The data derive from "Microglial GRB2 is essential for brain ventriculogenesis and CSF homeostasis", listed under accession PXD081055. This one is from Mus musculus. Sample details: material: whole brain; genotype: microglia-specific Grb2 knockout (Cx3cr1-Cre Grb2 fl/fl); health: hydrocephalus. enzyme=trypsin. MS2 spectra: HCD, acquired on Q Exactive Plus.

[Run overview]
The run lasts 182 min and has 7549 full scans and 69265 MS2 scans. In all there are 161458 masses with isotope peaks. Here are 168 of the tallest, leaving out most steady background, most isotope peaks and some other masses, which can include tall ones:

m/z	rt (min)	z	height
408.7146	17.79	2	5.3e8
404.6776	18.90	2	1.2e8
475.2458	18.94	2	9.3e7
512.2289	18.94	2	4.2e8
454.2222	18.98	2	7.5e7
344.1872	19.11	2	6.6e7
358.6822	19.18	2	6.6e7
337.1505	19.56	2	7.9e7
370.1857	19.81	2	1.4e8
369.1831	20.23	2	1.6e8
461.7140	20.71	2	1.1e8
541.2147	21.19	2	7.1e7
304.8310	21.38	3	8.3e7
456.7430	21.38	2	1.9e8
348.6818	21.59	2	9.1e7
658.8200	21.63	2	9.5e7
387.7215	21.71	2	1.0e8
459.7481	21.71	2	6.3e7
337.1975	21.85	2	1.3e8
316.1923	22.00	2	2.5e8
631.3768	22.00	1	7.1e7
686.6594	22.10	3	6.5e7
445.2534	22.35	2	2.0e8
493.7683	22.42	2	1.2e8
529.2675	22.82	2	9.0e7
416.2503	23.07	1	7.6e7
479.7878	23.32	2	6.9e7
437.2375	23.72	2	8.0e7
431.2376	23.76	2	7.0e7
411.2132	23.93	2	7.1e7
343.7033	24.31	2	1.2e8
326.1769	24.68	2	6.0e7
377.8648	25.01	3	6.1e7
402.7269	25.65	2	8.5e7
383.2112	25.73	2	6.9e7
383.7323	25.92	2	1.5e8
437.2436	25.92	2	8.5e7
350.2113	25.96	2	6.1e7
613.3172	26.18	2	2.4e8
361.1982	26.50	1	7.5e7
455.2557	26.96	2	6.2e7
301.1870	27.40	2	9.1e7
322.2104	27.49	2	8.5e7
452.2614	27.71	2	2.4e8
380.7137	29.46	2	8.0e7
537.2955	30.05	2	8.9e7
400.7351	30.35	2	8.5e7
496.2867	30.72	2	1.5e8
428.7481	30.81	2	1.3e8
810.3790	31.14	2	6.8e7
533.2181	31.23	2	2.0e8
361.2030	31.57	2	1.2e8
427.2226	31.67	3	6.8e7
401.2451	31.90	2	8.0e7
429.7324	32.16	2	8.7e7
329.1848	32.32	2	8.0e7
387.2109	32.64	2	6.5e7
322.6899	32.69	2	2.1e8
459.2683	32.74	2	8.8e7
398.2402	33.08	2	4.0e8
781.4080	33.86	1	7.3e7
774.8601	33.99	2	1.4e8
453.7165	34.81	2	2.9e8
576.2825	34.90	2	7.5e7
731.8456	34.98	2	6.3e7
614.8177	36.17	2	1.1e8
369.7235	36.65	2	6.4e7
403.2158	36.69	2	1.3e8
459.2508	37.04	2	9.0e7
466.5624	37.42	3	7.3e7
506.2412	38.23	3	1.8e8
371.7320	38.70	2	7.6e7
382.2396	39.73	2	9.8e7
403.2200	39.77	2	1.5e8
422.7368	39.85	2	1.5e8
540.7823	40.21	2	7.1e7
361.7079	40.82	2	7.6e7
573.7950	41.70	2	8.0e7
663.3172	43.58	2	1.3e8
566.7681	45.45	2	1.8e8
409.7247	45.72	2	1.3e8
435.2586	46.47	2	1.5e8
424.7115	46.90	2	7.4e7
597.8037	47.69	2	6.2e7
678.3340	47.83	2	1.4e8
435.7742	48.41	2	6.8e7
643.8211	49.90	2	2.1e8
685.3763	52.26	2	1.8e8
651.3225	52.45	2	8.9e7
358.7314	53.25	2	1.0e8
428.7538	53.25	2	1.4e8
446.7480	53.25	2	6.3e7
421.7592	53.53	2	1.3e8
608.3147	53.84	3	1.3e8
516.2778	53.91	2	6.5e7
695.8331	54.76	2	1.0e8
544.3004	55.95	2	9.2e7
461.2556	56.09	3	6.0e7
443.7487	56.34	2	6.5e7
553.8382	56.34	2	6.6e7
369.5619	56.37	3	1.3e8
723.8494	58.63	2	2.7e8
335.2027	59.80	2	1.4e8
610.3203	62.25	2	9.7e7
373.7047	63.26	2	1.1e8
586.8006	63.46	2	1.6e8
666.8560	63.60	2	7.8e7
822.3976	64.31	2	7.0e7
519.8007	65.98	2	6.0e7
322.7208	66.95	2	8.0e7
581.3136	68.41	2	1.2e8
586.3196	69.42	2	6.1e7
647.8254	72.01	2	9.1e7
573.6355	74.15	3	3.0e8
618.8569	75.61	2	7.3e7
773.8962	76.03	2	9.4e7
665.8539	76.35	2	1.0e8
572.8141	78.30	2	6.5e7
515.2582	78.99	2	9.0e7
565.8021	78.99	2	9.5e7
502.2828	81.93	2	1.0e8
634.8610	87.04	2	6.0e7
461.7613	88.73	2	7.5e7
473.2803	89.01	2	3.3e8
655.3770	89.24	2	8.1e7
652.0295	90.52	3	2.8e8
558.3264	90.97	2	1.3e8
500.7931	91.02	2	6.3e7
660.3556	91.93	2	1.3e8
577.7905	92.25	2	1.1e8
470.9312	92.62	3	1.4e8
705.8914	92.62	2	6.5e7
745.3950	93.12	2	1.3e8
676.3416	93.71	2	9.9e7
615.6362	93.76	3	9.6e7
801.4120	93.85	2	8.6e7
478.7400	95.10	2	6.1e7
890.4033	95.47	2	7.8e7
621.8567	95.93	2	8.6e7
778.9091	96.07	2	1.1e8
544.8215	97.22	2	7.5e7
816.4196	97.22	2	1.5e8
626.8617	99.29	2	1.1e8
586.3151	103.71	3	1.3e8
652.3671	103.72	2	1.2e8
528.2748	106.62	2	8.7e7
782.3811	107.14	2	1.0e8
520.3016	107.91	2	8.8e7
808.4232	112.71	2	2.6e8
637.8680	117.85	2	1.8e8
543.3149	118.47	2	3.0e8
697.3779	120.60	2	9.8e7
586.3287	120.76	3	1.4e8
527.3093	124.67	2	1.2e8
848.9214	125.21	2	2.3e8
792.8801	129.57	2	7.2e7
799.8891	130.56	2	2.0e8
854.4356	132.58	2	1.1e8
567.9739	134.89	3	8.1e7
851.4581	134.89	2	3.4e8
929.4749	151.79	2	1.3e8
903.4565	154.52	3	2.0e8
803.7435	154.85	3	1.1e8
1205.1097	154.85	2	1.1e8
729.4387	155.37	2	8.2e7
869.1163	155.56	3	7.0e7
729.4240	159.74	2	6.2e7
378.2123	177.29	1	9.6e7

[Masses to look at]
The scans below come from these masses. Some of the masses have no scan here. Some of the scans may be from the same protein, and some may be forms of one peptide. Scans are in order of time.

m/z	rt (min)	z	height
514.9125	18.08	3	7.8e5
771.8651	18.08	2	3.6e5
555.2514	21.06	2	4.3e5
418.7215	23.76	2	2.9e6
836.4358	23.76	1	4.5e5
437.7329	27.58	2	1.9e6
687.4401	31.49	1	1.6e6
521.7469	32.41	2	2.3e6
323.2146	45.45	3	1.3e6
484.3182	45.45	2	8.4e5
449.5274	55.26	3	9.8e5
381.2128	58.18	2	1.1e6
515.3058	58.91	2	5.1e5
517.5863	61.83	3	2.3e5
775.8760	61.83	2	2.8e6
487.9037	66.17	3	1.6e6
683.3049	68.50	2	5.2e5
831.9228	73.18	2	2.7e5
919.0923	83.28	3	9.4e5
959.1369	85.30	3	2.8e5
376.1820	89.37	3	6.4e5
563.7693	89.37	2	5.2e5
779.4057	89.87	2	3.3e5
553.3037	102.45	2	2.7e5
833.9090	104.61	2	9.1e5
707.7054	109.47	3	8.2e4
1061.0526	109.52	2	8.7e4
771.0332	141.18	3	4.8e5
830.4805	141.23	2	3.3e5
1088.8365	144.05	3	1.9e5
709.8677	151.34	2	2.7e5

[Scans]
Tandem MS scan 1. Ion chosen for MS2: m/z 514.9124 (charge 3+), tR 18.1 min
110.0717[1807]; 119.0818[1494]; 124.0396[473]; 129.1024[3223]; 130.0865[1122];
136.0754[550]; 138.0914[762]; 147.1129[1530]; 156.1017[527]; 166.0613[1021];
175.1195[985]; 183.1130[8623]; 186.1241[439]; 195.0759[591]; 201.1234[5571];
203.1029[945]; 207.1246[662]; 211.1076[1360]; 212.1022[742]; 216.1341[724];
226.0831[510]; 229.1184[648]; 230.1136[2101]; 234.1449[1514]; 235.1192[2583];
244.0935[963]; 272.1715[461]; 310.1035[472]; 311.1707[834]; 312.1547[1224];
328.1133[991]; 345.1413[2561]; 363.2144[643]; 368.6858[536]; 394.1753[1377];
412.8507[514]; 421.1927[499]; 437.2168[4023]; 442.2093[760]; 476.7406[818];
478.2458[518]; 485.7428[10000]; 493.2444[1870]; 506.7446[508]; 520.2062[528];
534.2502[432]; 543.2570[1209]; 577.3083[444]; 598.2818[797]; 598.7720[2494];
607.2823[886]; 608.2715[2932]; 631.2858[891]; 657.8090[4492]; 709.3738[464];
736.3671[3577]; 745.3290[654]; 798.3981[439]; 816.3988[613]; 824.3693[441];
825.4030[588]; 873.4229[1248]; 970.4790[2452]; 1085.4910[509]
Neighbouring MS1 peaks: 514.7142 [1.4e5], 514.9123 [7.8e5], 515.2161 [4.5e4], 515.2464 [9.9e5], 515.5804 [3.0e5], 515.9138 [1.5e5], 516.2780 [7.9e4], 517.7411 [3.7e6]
Putative IDs: {"EVTQDPHKDVC(+57.02)SK": "firm"}
Fragment assignments:
y(1)	147.1129
y(2)	234.1449
y(3)	394.1753
y(4)	493.2444
y(5)	608.2715
y(6)	736.3671
y(6)^2	368.6858
y(7)	873.4229
y(7)^2	437.2168
y(8)	970.4790
y(8)^2	485.7428
y(9)^2	543.2570
y(10)^2	607.2823
y(11)^2	657.8090
b(2)	229.1184
y(1)-18	129.1024
y(1)-17	130.0865
y(2)-18	216.1341
y(8)-18^2	476.7406
y(9)-18^2	534.2502
y(10)-18^2	598.2818
y(10)-17^2	598.7720
b(2)-18	211.1076
b(3)-18	312.1547
a(2)	201.1234
internal PH-28	207.1246
internal TQ-18	212.1022
internal TQ	230.1136
internal PH	235.1192
internal QD	244.0935
internal TQD	345.1413
internal PHK	363.2144
internal PHKDV	577.3083
immonium H	110.0717

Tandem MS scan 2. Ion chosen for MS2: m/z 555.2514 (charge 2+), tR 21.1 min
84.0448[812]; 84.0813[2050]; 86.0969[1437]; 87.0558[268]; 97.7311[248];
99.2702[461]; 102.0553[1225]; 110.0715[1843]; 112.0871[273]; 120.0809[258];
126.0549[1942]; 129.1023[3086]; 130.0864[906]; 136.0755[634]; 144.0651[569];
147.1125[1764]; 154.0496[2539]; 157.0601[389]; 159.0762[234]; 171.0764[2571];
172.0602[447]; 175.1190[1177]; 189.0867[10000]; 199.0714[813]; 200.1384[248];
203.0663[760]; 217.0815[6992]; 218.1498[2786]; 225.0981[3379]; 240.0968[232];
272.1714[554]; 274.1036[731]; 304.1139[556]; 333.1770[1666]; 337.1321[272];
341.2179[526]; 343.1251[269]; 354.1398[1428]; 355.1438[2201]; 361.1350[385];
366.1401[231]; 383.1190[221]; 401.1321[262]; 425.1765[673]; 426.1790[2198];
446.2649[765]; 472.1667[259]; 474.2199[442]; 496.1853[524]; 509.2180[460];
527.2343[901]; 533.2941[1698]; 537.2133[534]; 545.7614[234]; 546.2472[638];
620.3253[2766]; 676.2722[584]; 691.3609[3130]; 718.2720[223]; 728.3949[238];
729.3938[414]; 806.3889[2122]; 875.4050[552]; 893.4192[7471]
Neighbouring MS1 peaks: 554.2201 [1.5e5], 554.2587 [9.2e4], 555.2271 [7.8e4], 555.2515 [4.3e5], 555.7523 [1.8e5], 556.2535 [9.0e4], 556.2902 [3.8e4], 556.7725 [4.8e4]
Putative IDs: {"SESDASSLDAK": "firm"}
Fragment assignments:
y(1)	147.1125
y(2)	218.1498
y(3)	333.1770
y(4)	446.2649
y(5)	533.2941
y(6)	620.3253
y(7)	691.3609
y(8)	806.3889
y(9)	893.4192
b(2)	217.0815
b(3)	304.1139
y(1)-18	129.1023
y(1)-17	130.0864
y(2)-18	200.1384
y(9)-18	875.4050
b(2)-18	199.0714
b(4)-18	401.1321
b(5)-18	472.1667
a(2)	189.0867
precursor-18^2	546.2472
internal AS	159.0762
internal SD	203.0663
internal SDA	274.1036
internal SDAS	361.1350
immonium E-18	84.0448
immonium K-17	84.0813
immonium L/I	86.0969
immonium E	102.0553

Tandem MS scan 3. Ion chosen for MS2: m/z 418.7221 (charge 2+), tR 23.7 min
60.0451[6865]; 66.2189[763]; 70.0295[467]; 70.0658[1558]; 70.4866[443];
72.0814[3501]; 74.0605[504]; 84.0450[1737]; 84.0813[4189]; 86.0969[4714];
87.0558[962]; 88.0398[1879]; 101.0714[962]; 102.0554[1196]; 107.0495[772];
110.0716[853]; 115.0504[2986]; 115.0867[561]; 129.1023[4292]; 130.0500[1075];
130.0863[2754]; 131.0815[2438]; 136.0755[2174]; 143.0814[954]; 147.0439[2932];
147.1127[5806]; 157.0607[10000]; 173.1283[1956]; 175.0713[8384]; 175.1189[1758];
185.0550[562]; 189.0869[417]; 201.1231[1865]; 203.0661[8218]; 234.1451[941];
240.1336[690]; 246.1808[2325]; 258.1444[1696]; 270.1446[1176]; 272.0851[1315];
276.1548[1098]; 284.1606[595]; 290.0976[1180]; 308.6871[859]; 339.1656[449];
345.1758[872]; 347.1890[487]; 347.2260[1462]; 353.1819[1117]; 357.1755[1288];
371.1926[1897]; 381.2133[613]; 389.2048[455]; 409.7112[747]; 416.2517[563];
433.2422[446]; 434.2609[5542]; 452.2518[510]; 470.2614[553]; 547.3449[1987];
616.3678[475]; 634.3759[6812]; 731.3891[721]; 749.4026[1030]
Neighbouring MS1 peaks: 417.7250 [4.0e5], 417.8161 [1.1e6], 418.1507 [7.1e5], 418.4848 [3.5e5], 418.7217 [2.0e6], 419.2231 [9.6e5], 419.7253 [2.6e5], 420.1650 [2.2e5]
Putative IDs: {"SDSLSTVK": "firm"}
Fragment assignments:
y(1)	147.1127
y(2)	246.1808
y(3)	347.2260
y(4)	434.2609
y(5)	547.3449
y(6)	634.3759
y(7)	749.4026
b(2)	203.0661
b(3)	290.0976
y(1)-18	129.1023
y(1)-17	130.0863
y(4)-18	416.2517
y(6)-18	616.3678
y(6)-18^2	308.6871
y(7)-18	731.3891
b(2)-18	185.0550
b(3)-18	272.0851
a(1)	60.0451
a(2)	175.0713
precursor-18^2	409.7112
internal SL-28	173.1283
internal ST	189.0869
internal SL	201.1231
internal SLST	389.2048
immonium V	72.0814
immonium T	74.0605
immonium K-17	84.0813
immonium L/I	86.0969
immonium D	88.0398

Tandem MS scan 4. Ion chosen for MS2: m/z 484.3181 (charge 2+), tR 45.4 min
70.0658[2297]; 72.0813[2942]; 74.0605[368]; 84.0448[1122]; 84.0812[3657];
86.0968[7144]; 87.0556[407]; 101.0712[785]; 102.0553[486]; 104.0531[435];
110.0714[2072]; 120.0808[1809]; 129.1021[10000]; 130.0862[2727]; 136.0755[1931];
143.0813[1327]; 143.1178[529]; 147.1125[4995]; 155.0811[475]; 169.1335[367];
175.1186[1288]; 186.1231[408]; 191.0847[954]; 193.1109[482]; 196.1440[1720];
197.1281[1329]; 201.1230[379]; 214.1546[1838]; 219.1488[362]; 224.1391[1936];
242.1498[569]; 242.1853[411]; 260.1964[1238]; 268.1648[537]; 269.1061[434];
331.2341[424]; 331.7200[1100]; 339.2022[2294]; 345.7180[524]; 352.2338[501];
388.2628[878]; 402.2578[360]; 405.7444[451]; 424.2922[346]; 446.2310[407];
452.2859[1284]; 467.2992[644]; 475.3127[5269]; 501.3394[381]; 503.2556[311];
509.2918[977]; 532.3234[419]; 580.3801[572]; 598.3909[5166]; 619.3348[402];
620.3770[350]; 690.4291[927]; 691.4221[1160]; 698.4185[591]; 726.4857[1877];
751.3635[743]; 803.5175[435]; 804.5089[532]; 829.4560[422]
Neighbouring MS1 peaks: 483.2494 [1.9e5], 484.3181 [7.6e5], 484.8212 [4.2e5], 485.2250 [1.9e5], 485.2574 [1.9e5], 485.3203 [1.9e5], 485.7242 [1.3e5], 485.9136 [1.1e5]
Putative IDs: {"QLKPGLAIK": "firm"}
Fragment assignments:
y(1)	147.1125
y(2)	260.1964
y(3)	331.2341
y(5)	501.3394
y(6)	598.3909
y(7)	726.4857
b(2)	242.1498
b(4)	467.2992
y(1)-18	129.1021
y(1)-17	130.0862
y(2)-18	242.1853
b(2)-18	224.1391
b(3)-18	352.2338
b(6)-17	620.3770
b(7)-18	690.4291
b(7)-18^2	345.7180
b(8)-18	803.5175
b(8)-18^2	402.2578
a(1)	101.0712
a(2)	214.1546
precursor-18^2	475.3127
internal PG	155.0811
internal PGL	268.1648
internal PGLA	339.2022
internal PGLAI	452.2859
immonium P	70.0658
immonium Q-17	84.0448
immonium K-17	84.0812
immonium L/I	86.0968

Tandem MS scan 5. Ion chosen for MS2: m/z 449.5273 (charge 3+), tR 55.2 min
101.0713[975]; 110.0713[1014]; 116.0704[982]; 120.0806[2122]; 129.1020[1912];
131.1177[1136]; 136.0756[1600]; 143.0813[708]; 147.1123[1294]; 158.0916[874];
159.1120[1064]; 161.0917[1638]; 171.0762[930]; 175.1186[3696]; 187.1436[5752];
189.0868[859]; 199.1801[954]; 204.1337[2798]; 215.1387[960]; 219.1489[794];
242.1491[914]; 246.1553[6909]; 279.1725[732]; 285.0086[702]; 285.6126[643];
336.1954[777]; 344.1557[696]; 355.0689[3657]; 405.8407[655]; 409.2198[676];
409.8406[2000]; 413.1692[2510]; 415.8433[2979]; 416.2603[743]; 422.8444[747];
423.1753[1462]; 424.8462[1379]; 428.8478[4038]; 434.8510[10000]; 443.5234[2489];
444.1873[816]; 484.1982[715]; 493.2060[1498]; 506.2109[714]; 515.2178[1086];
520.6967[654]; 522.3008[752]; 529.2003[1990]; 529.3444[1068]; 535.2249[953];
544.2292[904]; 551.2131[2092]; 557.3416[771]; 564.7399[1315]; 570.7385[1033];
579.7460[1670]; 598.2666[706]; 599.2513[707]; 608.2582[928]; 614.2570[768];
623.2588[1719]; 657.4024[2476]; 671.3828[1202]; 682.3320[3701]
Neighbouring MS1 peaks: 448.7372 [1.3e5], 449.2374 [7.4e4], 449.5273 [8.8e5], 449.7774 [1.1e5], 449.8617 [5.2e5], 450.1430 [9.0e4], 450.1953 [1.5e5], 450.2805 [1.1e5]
Putative IDs: {"TSASIGSLC(+57.02)ADAR with a calcium ion in place of two protons (+37.947 Da); the site is not settled": "tentative"}
Fragment assignments:
y(1)	175.1186
y(2)	246.1553
y(10)^2	544.2292
y(11)^2	579.7460
y(12)^2	623.2588
y(12)^3	415.8433
b(2)	189.0868
y(1)-17	158.0916
y(10)-18^2	535.2249
y(11)-18^2	570.7385
y(12)-18^2	614.2570
b(2)-18	171.0762
a(2)	161.0917
precursor-18^3	443.5234

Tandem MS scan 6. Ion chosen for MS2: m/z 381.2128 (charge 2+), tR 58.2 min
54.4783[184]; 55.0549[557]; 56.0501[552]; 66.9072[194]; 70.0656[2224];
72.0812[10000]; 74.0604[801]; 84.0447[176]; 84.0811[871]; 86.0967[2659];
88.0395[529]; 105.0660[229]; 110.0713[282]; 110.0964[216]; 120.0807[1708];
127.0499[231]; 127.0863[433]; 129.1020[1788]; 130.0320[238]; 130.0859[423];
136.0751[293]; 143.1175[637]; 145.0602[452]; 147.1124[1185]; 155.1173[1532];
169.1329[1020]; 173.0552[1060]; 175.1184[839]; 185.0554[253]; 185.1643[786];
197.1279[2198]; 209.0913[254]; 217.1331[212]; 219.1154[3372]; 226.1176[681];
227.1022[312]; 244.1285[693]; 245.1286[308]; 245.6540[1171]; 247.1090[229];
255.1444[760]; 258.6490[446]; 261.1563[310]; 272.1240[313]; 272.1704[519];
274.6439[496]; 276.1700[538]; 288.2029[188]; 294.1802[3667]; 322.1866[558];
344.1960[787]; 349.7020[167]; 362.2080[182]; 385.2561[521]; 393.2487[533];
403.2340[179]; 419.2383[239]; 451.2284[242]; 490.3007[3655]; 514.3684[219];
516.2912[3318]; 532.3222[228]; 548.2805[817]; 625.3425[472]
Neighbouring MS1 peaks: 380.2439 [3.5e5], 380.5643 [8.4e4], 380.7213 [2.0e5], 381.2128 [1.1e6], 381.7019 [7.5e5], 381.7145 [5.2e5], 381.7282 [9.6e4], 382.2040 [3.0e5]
Putative IDs: {"DGVPVFK": "firm"}
Fragment assignments:
y(1)	147.1124
y(2)	294.1802
y(3)	393.2487
y(4)	490.3007
y(4)^2	245.6540
b(2)	173.0552
b(3)	272.1240
y(1)-18	129.1020
y(1)-17	130.0859
y(2)-18	276.1700
a(1)	88.0395
a(2)	145.0602
a(3)	244.1285
internal VP-28	169.1329
internal VP	197.1279
internal PVF	344.1960
immonium P	70.0656
immonium V	72.0812
immonium K-17	84.0811
immonium F	120.0807

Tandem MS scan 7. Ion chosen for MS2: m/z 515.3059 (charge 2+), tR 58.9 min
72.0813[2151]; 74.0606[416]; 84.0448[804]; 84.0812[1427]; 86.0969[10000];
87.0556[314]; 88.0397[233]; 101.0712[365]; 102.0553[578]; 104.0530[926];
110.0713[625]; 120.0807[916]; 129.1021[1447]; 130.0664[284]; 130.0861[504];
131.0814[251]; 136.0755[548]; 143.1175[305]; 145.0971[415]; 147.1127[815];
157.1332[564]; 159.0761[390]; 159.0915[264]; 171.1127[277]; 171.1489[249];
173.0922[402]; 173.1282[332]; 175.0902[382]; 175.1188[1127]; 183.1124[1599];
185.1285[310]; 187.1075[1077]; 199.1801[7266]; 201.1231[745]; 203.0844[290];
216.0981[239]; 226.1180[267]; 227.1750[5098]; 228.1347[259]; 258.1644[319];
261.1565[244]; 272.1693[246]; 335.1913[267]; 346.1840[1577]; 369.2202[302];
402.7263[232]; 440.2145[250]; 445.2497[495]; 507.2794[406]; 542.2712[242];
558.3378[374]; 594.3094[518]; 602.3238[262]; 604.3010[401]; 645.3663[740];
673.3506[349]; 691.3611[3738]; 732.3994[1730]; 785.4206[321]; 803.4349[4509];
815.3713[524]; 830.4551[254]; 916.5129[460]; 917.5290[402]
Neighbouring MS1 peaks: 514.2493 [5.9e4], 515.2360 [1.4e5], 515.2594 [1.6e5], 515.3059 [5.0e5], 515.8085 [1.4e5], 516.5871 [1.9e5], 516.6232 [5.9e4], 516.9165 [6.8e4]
Putative IDs: {"LLASSINGVR": "firm"}
Fragment assignments:
y(1)	175.1188
y(4)	445.2497
y(5)	558.3378
y(6)	645.3663
y(7)	732.3994
y(8)	803.4349
y(9)	916.5129
b(2)	227.1750
y(8)-18	785.4206
a(2)	199.1801
internal AS-28	131.0814
internal LA-28	157.1332
internal AS	159.0761
internal SI-28	173.1282
internal SI-18	183.1124
internal LA	185.1285
internal SI	201.1231
internal IN	228.1347
immonium V	72.0813
immonium L/I	86.0969
immonium N	87.0556

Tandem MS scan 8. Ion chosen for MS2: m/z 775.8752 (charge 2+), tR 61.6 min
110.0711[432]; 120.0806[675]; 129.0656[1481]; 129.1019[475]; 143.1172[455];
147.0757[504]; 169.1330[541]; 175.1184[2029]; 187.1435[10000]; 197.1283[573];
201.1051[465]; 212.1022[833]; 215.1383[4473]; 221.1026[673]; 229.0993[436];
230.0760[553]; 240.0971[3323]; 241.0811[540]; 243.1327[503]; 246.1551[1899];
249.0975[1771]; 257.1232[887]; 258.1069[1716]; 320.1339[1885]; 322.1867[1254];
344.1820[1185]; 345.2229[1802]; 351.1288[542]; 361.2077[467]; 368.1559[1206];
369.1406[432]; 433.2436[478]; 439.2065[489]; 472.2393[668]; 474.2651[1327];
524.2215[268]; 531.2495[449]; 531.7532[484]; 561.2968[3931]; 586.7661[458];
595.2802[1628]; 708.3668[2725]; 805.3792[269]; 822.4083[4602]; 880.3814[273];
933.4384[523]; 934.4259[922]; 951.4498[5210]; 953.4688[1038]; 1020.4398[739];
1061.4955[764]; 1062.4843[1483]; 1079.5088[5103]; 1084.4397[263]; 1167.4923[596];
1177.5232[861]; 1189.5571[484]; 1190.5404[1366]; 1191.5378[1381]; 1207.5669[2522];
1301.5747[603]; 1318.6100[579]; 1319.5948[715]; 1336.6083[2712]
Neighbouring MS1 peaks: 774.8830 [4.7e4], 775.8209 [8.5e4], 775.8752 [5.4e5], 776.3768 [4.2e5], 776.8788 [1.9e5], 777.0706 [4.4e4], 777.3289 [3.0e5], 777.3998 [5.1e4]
Putative IDs: {"TLEQQENFSEVAR": "firm"}
Fragment assignments:
y(1)	175.1184
y(2)	246.1551
y(3)	345.2229
y(4)	474.2651
y(5)	561.2968
y(6)	708.3668
y(7)	822.4083
y(8)	951.4498
y(9)	1079.5088
y(10)	1207.5669
y(11)	1336.6083
b(2)	215.1383
b(3)	344.1820
b(4)	472.2393
y(7)-17	805.3792
y(8)-18	933.4384
y(8)-17	934.4259
y(9)-18	1061.4955
y(9)-17	1062.4843
y(9)-18^2	531.2495
y(10)-18	1189.5571
y(10)-17	1190.5404
y(10)-18^2	595.2802
b(2)-18	197.1283
a(2)	187.1435
internal EQ-18	240.0971
internal LE	243.1327
internal QQ	257.1232
internal EQ	258.1069
immonium F	120.0806
y(9)-18^2+i	531.7532
y(10)-17+i	1191.5378

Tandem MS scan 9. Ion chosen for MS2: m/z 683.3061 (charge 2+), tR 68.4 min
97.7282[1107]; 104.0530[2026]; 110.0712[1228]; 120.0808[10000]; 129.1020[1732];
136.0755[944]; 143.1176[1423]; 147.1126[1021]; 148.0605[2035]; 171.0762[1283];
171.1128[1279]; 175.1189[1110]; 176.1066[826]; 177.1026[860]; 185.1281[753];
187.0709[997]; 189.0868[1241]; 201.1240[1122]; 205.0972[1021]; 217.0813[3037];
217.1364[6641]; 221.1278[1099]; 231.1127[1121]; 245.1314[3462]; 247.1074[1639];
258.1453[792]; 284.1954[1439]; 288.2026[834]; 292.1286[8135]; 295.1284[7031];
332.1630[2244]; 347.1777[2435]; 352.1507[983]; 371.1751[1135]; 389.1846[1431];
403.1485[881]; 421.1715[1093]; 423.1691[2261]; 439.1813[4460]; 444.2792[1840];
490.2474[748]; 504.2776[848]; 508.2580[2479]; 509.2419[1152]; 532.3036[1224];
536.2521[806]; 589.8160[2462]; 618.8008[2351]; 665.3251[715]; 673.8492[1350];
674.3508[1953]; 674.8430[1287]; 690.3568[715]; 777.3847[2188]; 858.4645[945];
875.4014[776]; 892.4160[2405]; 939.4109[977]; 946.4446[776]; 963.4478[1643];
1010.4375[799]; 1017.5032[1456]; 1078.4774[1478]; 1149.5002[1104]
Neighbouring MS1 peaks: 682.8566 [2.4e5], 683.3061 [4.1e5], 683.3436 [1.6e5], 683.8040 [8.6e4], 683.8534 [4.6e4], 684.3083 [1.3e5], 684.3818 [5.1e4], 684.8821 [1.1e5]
Putative IDs: {"TDADADSWSEIR": "good"}
Fragment assignments:
y(1)	175.1189
y(2)	288.2026
y(4)	504.2776
y(5)	690.3568
y(6)	777.3847
y(7)	892.4160
y(8)	963.4478
y(9)	1078.4774
b(2)	217.0813
b(4)	403.1485
a(2)	189.0868

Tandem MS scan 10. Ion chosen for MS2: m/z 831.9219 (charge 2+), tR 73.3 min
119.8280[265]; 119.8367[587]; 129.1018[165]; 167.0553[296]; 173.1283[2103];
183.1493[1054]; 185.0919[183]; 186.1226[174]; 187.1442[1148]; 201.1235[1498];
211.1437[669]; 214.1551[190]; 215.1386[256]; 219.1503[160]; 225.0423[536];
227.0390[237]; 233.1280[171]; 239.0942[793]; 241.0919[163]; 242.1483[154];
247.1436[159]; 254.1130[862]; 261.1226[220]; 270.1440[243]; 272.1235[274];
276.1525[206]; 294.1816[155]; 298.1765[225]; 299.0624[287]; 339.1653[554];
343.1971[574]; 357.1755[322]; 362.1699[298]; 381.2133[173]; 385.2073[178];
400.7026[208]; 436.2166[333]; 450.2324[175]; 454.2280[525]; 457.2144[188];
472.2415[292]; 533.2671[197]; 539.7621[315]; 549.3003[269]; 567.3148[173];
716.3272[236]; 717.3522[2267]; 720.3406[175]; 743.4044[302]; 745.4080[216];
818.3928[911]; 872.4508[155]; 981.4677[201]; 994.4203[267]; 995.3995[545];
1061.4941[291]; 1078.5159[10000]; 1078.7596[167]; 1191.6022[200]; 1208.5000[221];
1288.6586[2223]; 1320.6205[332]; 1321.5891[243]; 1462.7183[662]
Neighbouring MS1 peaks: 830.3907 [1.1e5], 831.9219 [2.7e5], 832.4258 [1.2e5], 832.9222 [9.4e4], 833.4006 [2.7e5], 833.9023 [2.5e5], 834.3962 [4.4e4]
Putative IDs: {"TVSSPIPYTPSPSSSR": "firm"}
Fragment assignments:
y(4)	436.2166
y(5)	533.2671
y(7)	717.3522
y(8)	818.3928
y(9)	981.4677
y(10)	1078.5159
y(10)^2	539.7621
y(11)	1191.6022
y(12)	1288.6586
y(14)	1462.7183
b(2)	201.1235
b(5)	472.2415
y(8)-18^2	400.7026
y(10)-17	1061.4941
b(3)-18	270.1440
b(4)-18	357.1755
b(5)-18	454.2280
b(6)-18	567.3148
a(2)	173.1283
internal PI-28	183.1493
internal SP	185.0919
internal PI	211.1437
internal PY-28	233.1280
internal SSP-18	254.1130
internal PY	261.1226
internal SSP	272.1235
internal SPI	298.1765
internal PYT	362.1699
internal SSPI	385.2073

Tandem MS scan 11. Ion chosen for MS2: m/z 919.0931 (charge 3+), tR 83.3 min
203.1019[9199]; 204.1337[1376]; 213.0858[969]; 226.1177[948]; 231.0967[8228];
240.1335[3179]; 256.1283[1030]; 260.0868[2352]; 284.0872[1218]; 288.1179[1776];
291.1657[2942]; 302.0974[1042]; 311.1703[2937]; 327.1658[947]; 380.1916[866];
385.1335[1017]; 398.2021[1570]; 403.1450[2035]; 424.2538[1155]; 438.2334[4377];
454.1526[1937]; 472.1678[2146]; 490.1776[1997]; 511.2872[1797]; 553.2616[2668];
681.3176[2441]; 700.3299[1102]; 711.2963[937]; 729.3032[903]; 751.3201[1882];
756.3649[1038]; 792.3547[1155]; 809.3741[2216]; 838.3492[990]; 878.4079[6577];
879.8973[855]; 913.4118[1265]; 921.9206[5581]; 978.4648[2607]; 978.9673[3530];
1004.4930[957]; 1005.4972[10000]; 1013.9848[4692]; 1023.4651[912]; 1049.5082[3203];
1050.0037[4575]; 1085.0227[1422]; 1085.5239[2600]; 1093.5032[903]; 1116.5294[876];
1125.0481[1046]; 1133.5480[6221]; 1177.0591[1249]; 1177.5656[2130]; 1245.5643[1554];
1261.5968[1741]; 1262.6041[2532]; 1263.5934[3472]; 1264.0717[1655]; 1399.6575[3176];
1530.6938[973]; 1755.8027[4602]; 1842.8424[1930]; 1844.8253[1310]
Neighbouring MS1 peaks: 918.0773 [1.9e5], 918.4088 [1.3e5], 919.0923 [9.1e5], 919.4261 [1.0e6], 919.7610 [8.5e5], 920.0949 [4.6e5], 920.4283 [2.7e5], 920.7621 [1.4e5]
Putative IDs: {"TEGDSPAAALSPQMHQEPVQQDFSGK": "firm"}
Fragment assignments:
y(2)	204.1337
y(3)	291.1657
y(4)	438.2334
y(5)	553.2616
y(6)	681.3176
y(7)	809.3741
y(9)	1005.4972
y(11)	1262.6041
y(12)	1399.6575
y(12)^2	700.3299
y(13)	1530.6938
y(15)	1755.8027
y(15)^2	878.4079
y(16)	1842.8424
y(16)^2	921.9206
y(17)^2	978.4648
y(18)^2	1013.9848
y(19)^2	1049.5082
y(20)^2	1085.0227
y(21)^2	1133.5480
y(22)^2	1177.0591
b(2)	231.0967
b(3)	288.1179
b(4)	403.1450
b(5)	490.1776
b(8)	729.3032
y(7)-17	792.3547
y(10)-18	1116.5294
y(11)-17	1245.5643
b(2)-18	213.0858
b(4)-18	385.1335
b(5)-18	472.1678
b(8)-18	711.2963
a(2)	203.1019
internal PQ	226.1177
internal PAA	240.1335
internal SPA	256.1283
internal GDS	260.0868
internal EGD-18	284.0872
internal EGD	302.0974
internal PAAA	311.1703
internal SPAA	327.1658
internal PAAAL	424.2538
internal PAAALS	511.2872
internal PQMHQE	751.3201
y(17)^2+i	978.9673
y(19)^2+i	1050.0037
y(20)^2+i	1085.5239
y(22)^2+i	1177.5656

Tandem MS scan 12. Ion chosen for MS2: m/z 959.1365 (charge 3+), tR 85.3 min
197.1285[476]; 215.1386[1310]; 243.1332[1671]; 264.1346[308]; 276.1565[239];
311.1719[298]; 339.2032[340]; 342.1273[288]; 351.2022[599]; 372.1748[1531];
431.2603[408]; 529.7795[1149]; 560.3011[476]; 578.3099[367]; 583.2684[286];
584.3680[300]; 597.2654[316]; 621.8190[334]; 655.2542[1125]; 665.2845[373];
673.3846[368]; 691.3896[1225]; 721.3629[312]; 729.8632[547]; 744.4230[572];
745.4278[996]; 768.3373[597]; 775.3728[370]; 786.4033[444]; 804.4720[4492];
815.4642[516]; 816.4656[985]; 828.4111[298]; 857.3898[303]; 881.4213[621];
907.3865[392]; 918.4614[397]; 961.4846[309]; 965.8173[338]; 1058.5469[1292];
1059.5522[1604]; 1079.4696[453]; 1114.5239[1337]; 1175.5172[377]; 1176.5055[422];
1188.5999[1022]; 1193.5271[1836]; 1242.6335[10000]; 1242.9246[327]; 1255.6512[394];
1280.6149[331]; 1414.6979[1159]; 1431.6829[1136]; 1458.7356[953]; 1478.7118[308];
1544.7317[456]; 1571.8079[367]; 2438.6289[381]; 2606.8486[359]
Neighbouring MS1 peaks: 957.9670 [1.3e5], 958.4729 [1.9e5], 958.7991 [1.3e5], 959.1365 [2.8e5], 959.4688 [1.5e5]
Putative IDs: {"ASSYQQGGGATANPVATAPSPQLSSEIER via the M+1 peak": "good"}
Fragment assignments:
y(8)	961.4846
y(9)	1058.5469
y(9)^2	529.7795
y(11)	1242.6335
y(11)^2	621.8190
y(13)	1414.6979
b(6)	665.2845
b(10)	907.3865
b(12)	1079.4696
b(13)	1193.5271
b(13)-18	1175.5172
b(13)-17	1176.5055
internal NPV	311.1719
internal PQL	339.2032
internal EIE	372.1748
y(9)+i	1059.5522

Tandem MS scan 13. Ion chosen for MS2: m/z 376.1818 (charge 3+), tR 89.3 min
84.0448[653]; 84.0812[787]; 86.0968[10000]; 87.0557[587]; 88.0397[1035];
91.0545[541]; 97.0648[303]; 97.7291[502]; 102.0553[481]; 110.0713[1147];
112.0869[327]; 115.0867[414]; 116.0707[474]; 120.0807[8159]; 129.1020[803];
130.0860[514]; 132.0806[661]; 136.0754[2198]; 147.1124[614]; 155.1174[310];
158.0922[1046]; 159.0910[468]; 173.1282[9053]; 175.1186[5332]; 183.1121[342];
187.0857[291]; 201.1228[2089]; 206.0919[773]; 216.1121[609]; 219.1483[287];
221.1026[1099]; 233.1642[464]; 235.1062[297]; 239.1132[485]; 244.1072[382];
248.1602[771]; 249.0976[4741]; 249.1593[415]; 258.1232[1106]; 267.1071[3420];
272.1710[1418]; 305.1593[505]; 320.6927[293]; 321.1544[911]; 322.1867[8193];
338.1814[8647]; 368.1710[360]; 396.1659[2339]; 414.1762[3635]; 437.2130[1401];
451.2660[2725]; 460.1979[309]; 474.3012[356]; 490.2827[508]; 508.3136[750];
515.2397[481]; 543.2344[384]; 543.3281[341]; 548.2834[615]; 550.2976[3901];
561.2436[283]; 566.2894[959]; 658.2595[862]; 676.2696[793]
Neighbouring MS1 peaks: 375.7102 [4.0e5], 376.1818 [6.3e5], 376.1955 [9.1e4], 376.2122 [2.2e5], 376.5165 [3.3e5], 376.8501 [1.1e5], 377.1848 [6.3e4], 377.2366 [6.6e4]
Putative IDs: {"EHFFDLYR": "firm"}
Fragment assignments:
y(1)	175.1186
y(2)	338.1814
y(3)	451.2660
y(4)	566.2894
b(2)	267.1071
b(3)	414.1762
b(4)	561.2436
b(5)	676.2696
y(1)-17	158.0922
y(2)-17	321.1544
y(4)-18	548.2834
b(2)-18	249.0976
b(3)-18	396.1659
b(4)-18	543.2344
b(5)-18	658.2595
a(1)	102.0553
a(2)	239.1132
immonium E-18	84.0448
immonium L/I	86.0968
immonium D	88.0397
immonium H	110.0713
immonium R-17	112.0869
immonium F	120.0807
immonium Y	136.0754

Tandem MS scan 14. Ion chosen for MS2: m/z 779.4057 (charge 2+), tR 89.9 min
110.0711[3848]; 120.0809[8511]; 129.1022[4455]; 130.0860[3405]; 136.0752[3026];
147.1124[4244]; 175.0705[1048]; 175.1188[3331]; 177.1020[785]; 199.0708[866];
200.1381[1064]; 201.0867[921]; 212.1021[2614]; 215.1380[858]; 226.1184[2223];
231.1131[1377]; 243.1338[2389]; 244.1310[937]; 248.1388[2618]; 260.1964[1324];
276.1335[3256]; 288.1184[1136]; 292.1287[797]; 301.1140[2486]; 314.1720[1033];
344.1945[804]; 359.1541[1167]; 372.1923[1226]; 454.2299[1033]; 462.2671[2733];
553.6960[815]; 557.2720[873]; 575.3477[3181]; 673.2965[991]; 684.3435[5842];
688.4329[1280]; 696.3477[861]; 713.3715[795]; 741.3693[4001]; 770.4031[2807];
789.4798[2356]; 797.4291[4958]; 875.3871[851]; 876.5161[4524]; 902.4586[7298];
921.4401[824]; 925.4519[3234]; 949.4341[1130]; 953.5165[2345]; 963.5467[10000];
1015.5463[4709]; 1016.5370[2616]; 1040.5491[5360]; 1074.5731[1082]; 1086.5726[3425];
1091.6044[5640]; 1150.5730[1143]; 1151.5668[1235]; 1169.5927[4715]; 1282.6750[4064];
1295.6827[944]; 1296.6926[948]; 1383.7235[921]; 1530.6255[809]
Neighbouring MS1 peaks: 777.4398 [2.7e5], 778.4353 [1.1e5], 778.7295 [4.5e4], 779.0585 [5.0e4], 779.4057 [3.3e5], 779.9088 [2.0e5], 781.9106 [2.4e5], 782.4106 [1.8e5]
Putative IDs: {"QFLESGVLGSGGGPPR": "good"}
Fragment assignments:
y(1)	175.1188
y(8)	684.3435
y(9)	797.4291
y(11)	953.5165
y(12)	1040.5491
y(13)	1169.5927
y(14)	1282.6750
b(2)	276.1335
b(3)-17	372.1923
a(2)	248.1388
precursor-18^2	770.4031
internal GGP	212.1021
internal SGV-18	226.1184
internal SGV	244.1310
immonium F	120.0809
Probable second peptide in the scan: SSSGFQSSTLLTSVR (2+, m/z 778.90): b(2) 175.0705, y(4) 462.2671, y(5) 575.3477, y(6) 688.4329, y(7) 789.4798, y(8) 876.5161, y(9) 963.5467, y(10) 1091.6044

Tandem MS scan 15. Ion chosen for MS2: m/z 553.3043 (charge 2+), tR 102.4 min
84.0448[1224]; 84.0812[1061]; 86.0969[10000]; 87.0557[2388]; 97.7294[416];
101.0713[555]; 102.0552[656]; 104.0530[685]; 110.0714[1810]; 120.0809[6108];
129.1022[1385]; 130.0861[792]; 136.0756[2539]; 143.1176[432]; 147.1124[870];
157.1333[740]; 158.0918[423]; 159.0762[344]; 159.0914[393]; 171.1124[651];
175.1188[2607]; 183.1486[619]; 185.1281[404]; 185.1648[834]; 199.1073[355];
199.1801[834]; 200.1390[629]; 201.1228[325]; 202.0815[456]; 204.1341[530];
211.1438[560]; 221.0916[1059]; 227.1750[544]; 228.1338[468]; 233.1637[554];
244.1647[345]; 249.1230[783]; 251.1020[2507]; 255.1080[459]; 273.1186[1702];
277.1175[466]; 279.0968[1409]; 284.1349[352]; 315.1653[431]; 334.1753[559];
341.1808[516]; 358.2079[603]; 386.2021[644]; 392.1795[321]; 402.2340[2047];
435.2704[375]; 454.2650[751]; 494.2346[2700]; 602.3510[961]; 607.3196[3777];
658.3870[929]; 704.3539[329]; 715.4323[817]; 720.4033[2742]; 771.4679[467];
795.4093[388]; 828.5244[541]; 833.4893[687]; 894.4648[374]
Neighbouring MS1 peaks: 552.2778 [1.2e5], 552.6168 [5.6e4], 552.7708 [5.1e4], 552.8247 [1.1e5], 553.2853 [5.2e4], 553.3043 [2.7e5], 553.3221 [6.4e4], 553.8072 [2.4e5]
Putative IDs: {"ASNLLLGFDR": "firm"}
Fragment assignments:
y(1)	175.1188
y(4)	494.2346
y(5)	607.3196
y(6)	720.4033
y(7)	833.4893
b(2)	159.0762
b(3)	273.1186
b(4)	386.2021
y(1)-17	158.0918
b(3)-18	255.1080
a(4)	358.2079
internal LG-28	143.1176
internal LG	171.1124
internal LL-28	199.1801
internal NL-28	200.1390
internal SN	202.0815
internal LL	227.1750
internal NL	228.1338
internal SNL	315.1653
immonium L/I	86.0969
immonium N	87.0557
immonium F	120.0809

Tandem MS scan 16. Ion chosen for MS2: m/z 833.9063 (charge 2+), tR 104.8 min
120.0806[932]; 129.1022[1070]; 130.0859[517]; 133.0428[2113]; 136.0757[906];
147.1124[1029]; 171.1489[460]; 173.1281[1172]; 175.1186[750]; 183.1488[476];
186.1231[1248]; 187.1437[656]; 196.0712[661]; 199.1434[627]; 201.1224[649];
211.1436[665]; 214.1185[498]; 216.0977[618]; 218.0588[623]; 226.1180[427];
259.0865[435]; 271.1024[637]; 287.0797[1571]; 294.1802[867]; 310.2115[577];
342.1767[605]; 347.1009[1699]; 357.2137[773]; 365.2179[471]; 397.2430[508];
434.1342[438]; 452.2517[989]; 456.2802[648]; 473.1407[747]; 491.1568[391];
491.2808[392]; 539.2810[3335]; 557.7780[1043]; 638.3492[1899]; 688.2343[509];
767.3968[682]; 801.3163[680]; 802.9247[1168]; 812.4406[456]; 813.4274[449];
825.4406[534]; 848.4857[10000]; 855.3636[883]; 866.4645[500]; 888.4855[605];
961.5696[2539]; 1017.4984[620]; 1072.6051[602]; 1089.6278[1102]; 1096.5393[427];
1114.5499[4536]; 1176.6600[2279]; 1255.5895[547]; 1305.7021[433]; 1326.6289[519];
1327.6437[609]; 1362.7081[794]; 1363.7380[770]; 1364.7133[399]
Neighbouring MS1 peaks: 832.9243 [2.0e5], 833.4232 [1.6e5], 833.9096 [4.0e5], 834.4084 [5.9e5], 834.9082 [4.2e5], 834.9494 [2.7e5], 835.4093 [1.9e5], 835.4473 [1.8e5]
Putative IDs: {"GSC(+57.02)GESQLPLVSSAFK": "firm"}
Fragment assignments:
y(1)	147.1124
y(2)	294.1802
y(3)	365.2179
y(4)	452.2517
y(5)	539.2810
y(6)	638.3492
y(8)	848.4857
y(9)	961.5696
y(10)	1089.6278
y(11)	1176.6600
y(12)	1305.7021
b(5)	491.1568
y(1)-18	129.1022
y(1)-17	130.0859
y(10)-17	1072.6051
b(3)-18	287.0797
b(5)-18	473.1407
b(7)-18	688.2343
b(8)-18	801.3163
internal LP-28	183.1488
internal LP	211.1436
internal SQ	216.0977
internal C(+57.02)G	218.0588
internal PLV	310.2115
internal C(+57.02)GE	347.1009
internal PLVS	397.2430
internal SC(+57.02)GE	434.1342
immonium F	120.0806
immonium C(cam)	133.0428
Probable second peptide in the scan: NVQAEEMVEFSSGLK (2+, m/z 834.40): b(2) 214.1185, b(3) 342.1767, y(5) 491.2808, y(7) 767.3968, y(8) 866.4645, y(11) 1255.5895, y(12) 1326.6289

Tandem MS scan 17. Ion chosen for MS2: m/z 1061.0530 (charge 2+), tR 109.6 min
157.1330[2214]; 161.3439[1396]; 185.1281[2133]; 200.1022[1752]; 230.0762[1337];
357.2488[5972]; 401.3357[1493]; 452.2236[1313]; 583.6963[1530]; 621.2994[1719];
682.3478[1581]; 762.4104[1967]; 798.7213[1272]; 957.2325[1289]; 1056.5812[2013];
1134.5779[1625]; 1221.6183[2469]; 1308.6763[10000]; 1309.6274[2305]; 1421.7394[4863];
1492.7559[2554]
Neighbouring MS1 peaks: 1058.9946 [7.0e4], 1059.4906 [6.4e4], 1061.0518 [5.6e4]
Putative IDs: {"AIAQSGTAISSWSVNYQPLK": "good"}
Fragment assignments:
y(3)	357.2488
y(6)	762.4104
y(9)	1134.5779
y(10)	1221.6183
y(12)	1421.7394
y(13)	1492.7559
b(2)	185.1281
b(8)-18	682.3478
a(2)	157.1330
internal AQ	200.1022

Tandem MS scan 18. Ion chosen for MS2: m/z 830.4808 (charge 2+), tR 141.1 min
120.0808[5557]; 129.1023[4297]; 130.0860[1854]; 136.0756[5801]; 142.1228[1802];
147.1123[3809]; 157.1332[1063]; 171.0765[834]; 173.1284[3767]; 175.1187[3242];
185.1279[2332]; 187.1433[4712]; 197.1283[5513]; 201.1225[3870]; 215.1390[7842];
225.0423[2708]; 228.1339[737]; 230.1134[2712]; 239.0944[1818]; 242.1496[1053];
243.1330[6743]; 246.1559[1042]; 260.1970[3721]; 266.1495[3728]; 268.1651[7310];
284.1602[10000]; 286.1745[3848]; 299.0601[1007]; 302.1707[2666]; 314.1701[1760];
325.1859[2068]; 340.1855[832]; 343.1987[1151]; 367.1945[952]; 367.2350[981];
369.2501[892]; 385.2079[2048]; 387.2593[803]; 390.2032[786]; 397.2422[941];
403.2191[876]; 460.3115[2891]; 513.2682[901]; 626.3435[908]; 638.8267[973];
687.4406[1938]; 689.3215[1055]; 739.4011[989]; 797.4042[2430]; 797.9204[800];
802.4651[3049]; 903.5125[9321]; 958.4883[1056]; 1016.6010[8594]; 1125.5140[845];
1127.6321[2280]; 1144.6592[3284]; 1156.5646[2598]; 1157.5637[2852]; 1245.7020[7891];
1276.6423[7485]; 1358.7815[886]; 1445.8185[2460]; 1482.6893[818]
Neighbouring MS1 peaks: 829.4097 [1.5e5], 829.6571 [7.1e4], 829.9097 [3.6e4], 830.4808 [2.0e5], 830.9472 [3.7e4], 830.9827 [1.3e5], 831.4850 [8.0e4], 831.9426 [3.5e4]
Putative IDs: {"ITSLTQLTDNLTVLK": "firm"}
Fragment assignments:
y(1)	147.1123
y(2)	260.1970
y(4)	460.3115
y(6)	687.4406
y(7)	802.4651
y(8)	903.5125
y(9)	1016.6010
y(10)	1144.6592
y(11)	1245.7020
y(12)	1358.7815
y(13)	1445.8185
b(2)	215.1390
b(3)	302.1707
y(1)-18	129.1023
y(1)-17	130.0860
y(10)-17	1127.6321
b(2)-18	197.1283
b(3)-18	284.1602
b(4)-18	397.2422
b(6)-18	626.3435
a(2)	187.1433
internal SL-28	173.1284
internal SL	201.1225
internal NL	228.1339
internal TQ	230.1134
internal QL	242.1496
internal LTQ-18	325.1859
internal LTQ	343.1987
internal TSLT	403.2191

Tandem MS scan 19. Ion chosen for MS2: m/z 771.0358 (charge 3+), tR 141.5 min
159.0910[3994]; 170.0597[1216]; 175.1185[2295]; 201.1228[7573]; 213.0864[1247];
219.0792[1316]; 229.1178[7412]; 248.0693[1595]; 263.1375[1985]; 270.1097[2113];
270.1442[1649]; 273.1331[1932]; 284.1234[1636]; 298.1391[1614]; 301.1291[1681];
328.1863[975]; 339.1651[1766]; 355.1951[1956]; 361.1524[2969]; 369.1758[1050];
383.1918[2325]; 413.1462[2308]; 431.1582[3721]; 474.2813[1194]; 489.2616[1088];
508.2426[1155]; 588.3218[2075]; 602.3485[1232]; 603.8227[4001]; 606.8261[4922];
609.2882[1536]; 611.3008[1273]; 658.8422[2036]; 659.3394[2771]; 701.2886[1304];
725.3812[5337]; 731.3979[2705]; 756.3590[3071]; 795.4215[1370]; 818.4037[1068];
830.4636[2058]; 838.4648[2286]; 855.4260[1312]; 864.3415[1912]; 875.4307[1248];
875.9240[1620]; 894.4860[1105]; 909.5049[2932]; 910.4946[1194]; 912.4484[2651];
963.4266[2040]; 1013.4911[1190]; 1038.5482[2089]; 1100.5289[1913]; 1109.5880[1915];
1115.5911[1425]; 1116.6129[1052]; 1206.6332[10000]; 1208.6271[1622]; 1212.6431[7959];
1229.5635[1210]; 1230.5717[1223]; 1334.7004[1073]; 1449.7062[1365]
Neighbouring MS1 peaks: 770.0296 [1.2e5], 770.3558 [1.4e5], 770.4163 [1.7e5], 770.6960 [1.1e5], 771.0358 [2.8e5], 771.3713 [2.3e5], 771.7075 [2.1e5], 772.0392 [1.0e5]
Putative IDs: {"ETAM(+15.99)INWDQPAEAIHNWIR": "firm"}
Fragment assignments:
y(1)	175.1185
y(3)	474.2813
y(4)	588.3218
y(5)	725.3812
y(6)	838.4648
y(7)	909.5049
y(8)	1038.5482
y(9)	1109.5880
y(10)	1206.6332
y(10)^2	603.8227
y(11)	1334.7004
y(12)	1449.7062
y(13)^2	818.4037
y(14)^2	875.4307
y(11)-18^2	658.8422
y(11)-17^2	659.3394
b(2)-18	213.0864
b(3)-18	284.1234
b(4)-18	431.1582
internal PAE	298.1391
internal PAEA	369.1758
immonium W	159.0910
Probable second peptide in the scan: DIVPGDIVEIAVGDK (2+, m/z 770.42): b(2) 229.1178, b(3) 328.1863, y(6) 602.3485, y(8) 830.4636, y(11) 1115.5911, y(12) 1212.6431

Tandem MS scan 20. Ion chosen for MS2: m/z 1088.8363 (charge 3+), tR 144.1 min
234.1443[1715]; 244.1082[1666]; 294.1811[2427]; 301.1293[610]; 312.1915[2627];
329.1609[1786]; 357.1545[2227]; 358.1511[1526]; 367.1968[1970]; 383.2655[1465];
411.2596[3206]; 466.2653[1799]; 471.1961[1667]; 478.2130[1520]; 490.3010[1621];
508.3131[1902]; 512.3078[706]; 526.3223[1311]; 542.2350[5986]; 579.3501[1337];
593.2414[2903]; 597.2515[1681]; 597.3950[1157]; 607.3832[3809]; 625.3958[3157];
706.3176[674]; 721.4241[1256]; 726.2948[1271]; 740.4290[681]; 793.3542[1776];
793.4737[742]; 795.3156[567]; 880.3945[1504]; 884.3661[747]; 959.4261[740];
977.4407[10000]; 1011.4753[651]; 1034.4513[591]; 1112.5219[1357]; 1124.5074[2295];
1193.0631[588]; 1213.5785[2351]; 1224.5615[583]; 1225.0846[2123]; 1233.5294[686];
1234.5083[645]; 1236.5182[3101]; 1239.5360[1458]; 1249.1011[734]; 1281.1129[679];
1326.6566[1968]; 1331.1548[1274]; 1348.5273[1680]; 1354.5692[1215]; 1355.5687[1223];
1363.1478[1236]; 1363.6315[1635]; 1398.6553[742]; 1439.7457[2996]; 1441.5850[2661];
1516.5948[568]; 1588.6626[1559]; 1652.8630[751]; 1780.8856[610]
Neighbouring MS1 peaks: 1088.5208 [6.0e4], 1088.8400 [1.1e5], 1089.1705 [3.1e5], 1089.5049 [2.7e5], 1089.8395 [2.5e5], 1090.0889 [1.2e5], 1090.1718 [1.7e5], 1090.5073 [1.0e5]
Putative IDs: {"TLPTLVPAPPSAEDESAFSDDFPSSLDEDSK": "firm"}
Fragment assignments:
y(2)	234.1443
y(4)	478.2130
y(5)	593.2414
y(6)	706.3176
y(7)	793.3542
y(8)	880.3945
y(9)	977.4407
y(10)	1124.5074
y(11)	1239.5360
y(12)	1354.5692
y(13)	1441.5850
y(14)	1588.6626
y(23)^2	1236.5182
b(3)	312.1915
b(5)	526.3223
b(6)	625.3958
b(8)	793.4737
y(9)-18	959.4261
b(3)-18	294.1811
b(5)-18	508.3131
b(6)-18	607.3832
a(6)	597.3950
internal PTLV	411.2596
internal PTLVPA	579.3501
internal PPSAED	597.2515
y(12)+i	1355.5687

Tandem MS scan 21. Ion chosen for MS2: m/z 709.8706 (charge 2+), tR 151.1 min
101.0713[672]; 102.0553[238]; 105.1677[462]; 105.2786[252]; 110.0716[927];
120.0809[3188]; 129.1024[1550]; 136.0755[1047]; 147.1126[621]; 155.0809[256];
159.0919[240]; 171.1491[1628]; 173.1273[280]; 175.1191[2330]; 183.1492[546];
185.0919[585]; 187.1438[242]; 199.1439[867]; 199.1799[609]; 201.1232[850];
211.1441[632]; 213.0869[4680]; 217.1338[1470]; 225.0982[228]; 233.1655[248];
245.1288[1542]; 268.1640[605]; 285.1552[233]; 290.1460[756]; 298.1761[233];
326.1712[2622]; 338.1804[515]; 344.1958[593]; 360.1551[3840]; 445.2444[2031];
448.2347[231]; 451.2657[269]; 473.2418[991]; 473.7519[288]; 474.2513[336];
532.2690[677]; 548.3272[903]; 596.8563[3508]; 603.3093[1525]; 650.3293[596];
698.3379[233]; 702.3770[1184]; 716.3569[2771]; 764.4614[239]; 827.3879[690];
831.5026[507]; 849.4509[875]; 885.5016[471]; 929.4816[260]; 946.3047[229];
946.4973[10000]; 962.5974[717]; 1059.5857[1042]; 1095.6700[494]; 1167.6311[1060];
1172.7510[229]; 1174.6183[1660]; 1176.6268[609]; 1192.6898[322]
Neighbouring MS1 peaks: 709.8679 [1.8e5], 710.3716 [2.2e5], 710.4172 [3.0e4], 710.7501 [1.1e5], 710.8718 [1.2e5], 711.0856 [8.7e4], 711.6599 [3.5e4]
Putative IDs: {"FPDLPFVALEDR": "firm"}
Fragment assignments:
y(1)	175.1191
y(2)	290.1460
y(4)	532.2690
y(5)	603.3093
y(6)	702.3770
y(7)	849.4509
y(8)	946.4973
y(8)^2	473.7519
y(9)	1059.5857
y(10)	1174.6183
b(2)	245.1288
b(3)	360.1551
b(4)	473.2418
y(8)-17	929.4816
a(2)	217.1338
a(4)	445.2444
internal LP-28	183.1492
internal PD-28	185.0919
internal LP	211.1441
internal PD	213.0869
internal PDL	326.1712
internal PFV	344.1958
immonium E	102.0553
immonium F	120.0809
y(8)^2+i	474.2513

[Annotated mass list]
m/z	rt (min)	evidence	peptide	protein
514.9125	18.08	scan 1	EVTQDPHKDVC(+57.02)SK	Ank2
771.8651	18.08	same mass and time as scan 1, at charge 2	EVTQDPHKDVC(+57.02)SK	Ank2
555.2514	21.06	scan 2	SESDASSLDAK	Ank2
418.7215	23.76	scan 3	SDSLSTVK	Ank2
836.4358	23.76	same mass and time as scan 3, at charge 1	SDSLSTVK	Ank2
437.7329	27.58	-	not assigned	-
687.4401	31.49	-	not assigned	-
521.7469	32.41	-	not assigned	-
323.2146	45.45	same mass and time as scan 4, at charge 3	QLKPGLAIK	Ank2
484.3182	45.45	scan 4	QLKPGLAIK	Ank2
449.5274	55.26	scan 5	TSASIGSLC(+57.02)ADAR with a calcium ion in place of two protons (+37.947 Da); the site is not settled (only a guess)	Plp1, if the peptide is right
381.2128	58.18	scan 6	DGVPVFK	Aldh1l1
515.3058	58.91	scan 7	LLASSINGVR	Trim32
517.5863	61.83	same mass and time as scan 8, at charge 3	TLEQQENFSEVAR	Ank2
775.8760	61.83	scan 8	TLEQQENFSEVAR	Ank2
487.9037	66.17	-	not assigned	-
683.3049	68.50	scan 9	TDADADSWSEIR	Ank2
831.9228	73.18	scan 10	TVSSPIPYTPSPSSSR	Ccdc6
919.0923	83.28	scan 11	TEGDSPAAALSPQMHQEPVQQDFSGK	Ank2
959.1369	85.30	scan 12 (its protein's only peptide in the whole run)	ASSYQQGGGATANPVATAPSPQLSSEIER via the M+1 peak	Cbl (rests on one peptide)
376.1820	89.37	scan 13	EHFFDLYR	Ank2
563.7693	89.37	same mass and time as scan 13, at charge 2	EHFFDLYR	Ank2
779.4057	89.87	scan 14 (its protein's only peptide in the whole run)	QFLESGVLGSGGGPPR	Gpr162 (rests on one peptide)
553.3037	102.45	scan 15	ASNLLLGFDR	Sorl1
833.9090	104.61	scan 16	GSC(+57.02)GESQLPLVSSAFK	Ank2
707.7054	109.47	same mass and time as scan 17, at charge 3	AIAQSGTAISSWSVNYQPLK	Nlgn2
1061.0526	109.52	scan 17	AIAQSGTAISSWSVNYQPLK	Nlgn2
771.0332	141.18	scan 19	ETAM(+15.99)INWDQPAEAIHNWIR	Aldh1l1
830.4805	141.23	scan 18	ITSLTQLTDNLTVLK	Trim32
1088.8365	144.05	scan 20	TLPTLVPAPPSAEDESAFSDDFPSSLDEDSK	Ank2
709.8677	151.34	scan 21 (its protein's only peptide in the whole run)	FPDLPFVALEDR	Nt5m (rests on one peptide)

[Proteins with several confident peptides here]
- Scans 1, 2, 3, 4, 8, 9, 11, 13, 16 and 20: 10 peptides of Ankyrin-2 (Ank2, Q8C8R3). These scans cover residues 1324-1336, 1660-1668, 2273-2285, 2306-2321, 2995-3006, 3188-3195, 3261-3291, 3343-3353, 3418-3425 and 3682-3707 of its 3898 residues.
- Scans 6 and 19: 2 peptides of Cytosolic 10-formyltetrahydrofolate dehydrogenase (Aldh1l1, Q8R0Y6). These scans cover residues 49-55 and 207-225 of its 902 residues.
- Scans 7 and 18: 2 peptides of E3 ubiquitin-protein ligase TRIM32 (Trim32, Q8CH72). These scans cover residues 52-61 and 71-85 of its 655 residues.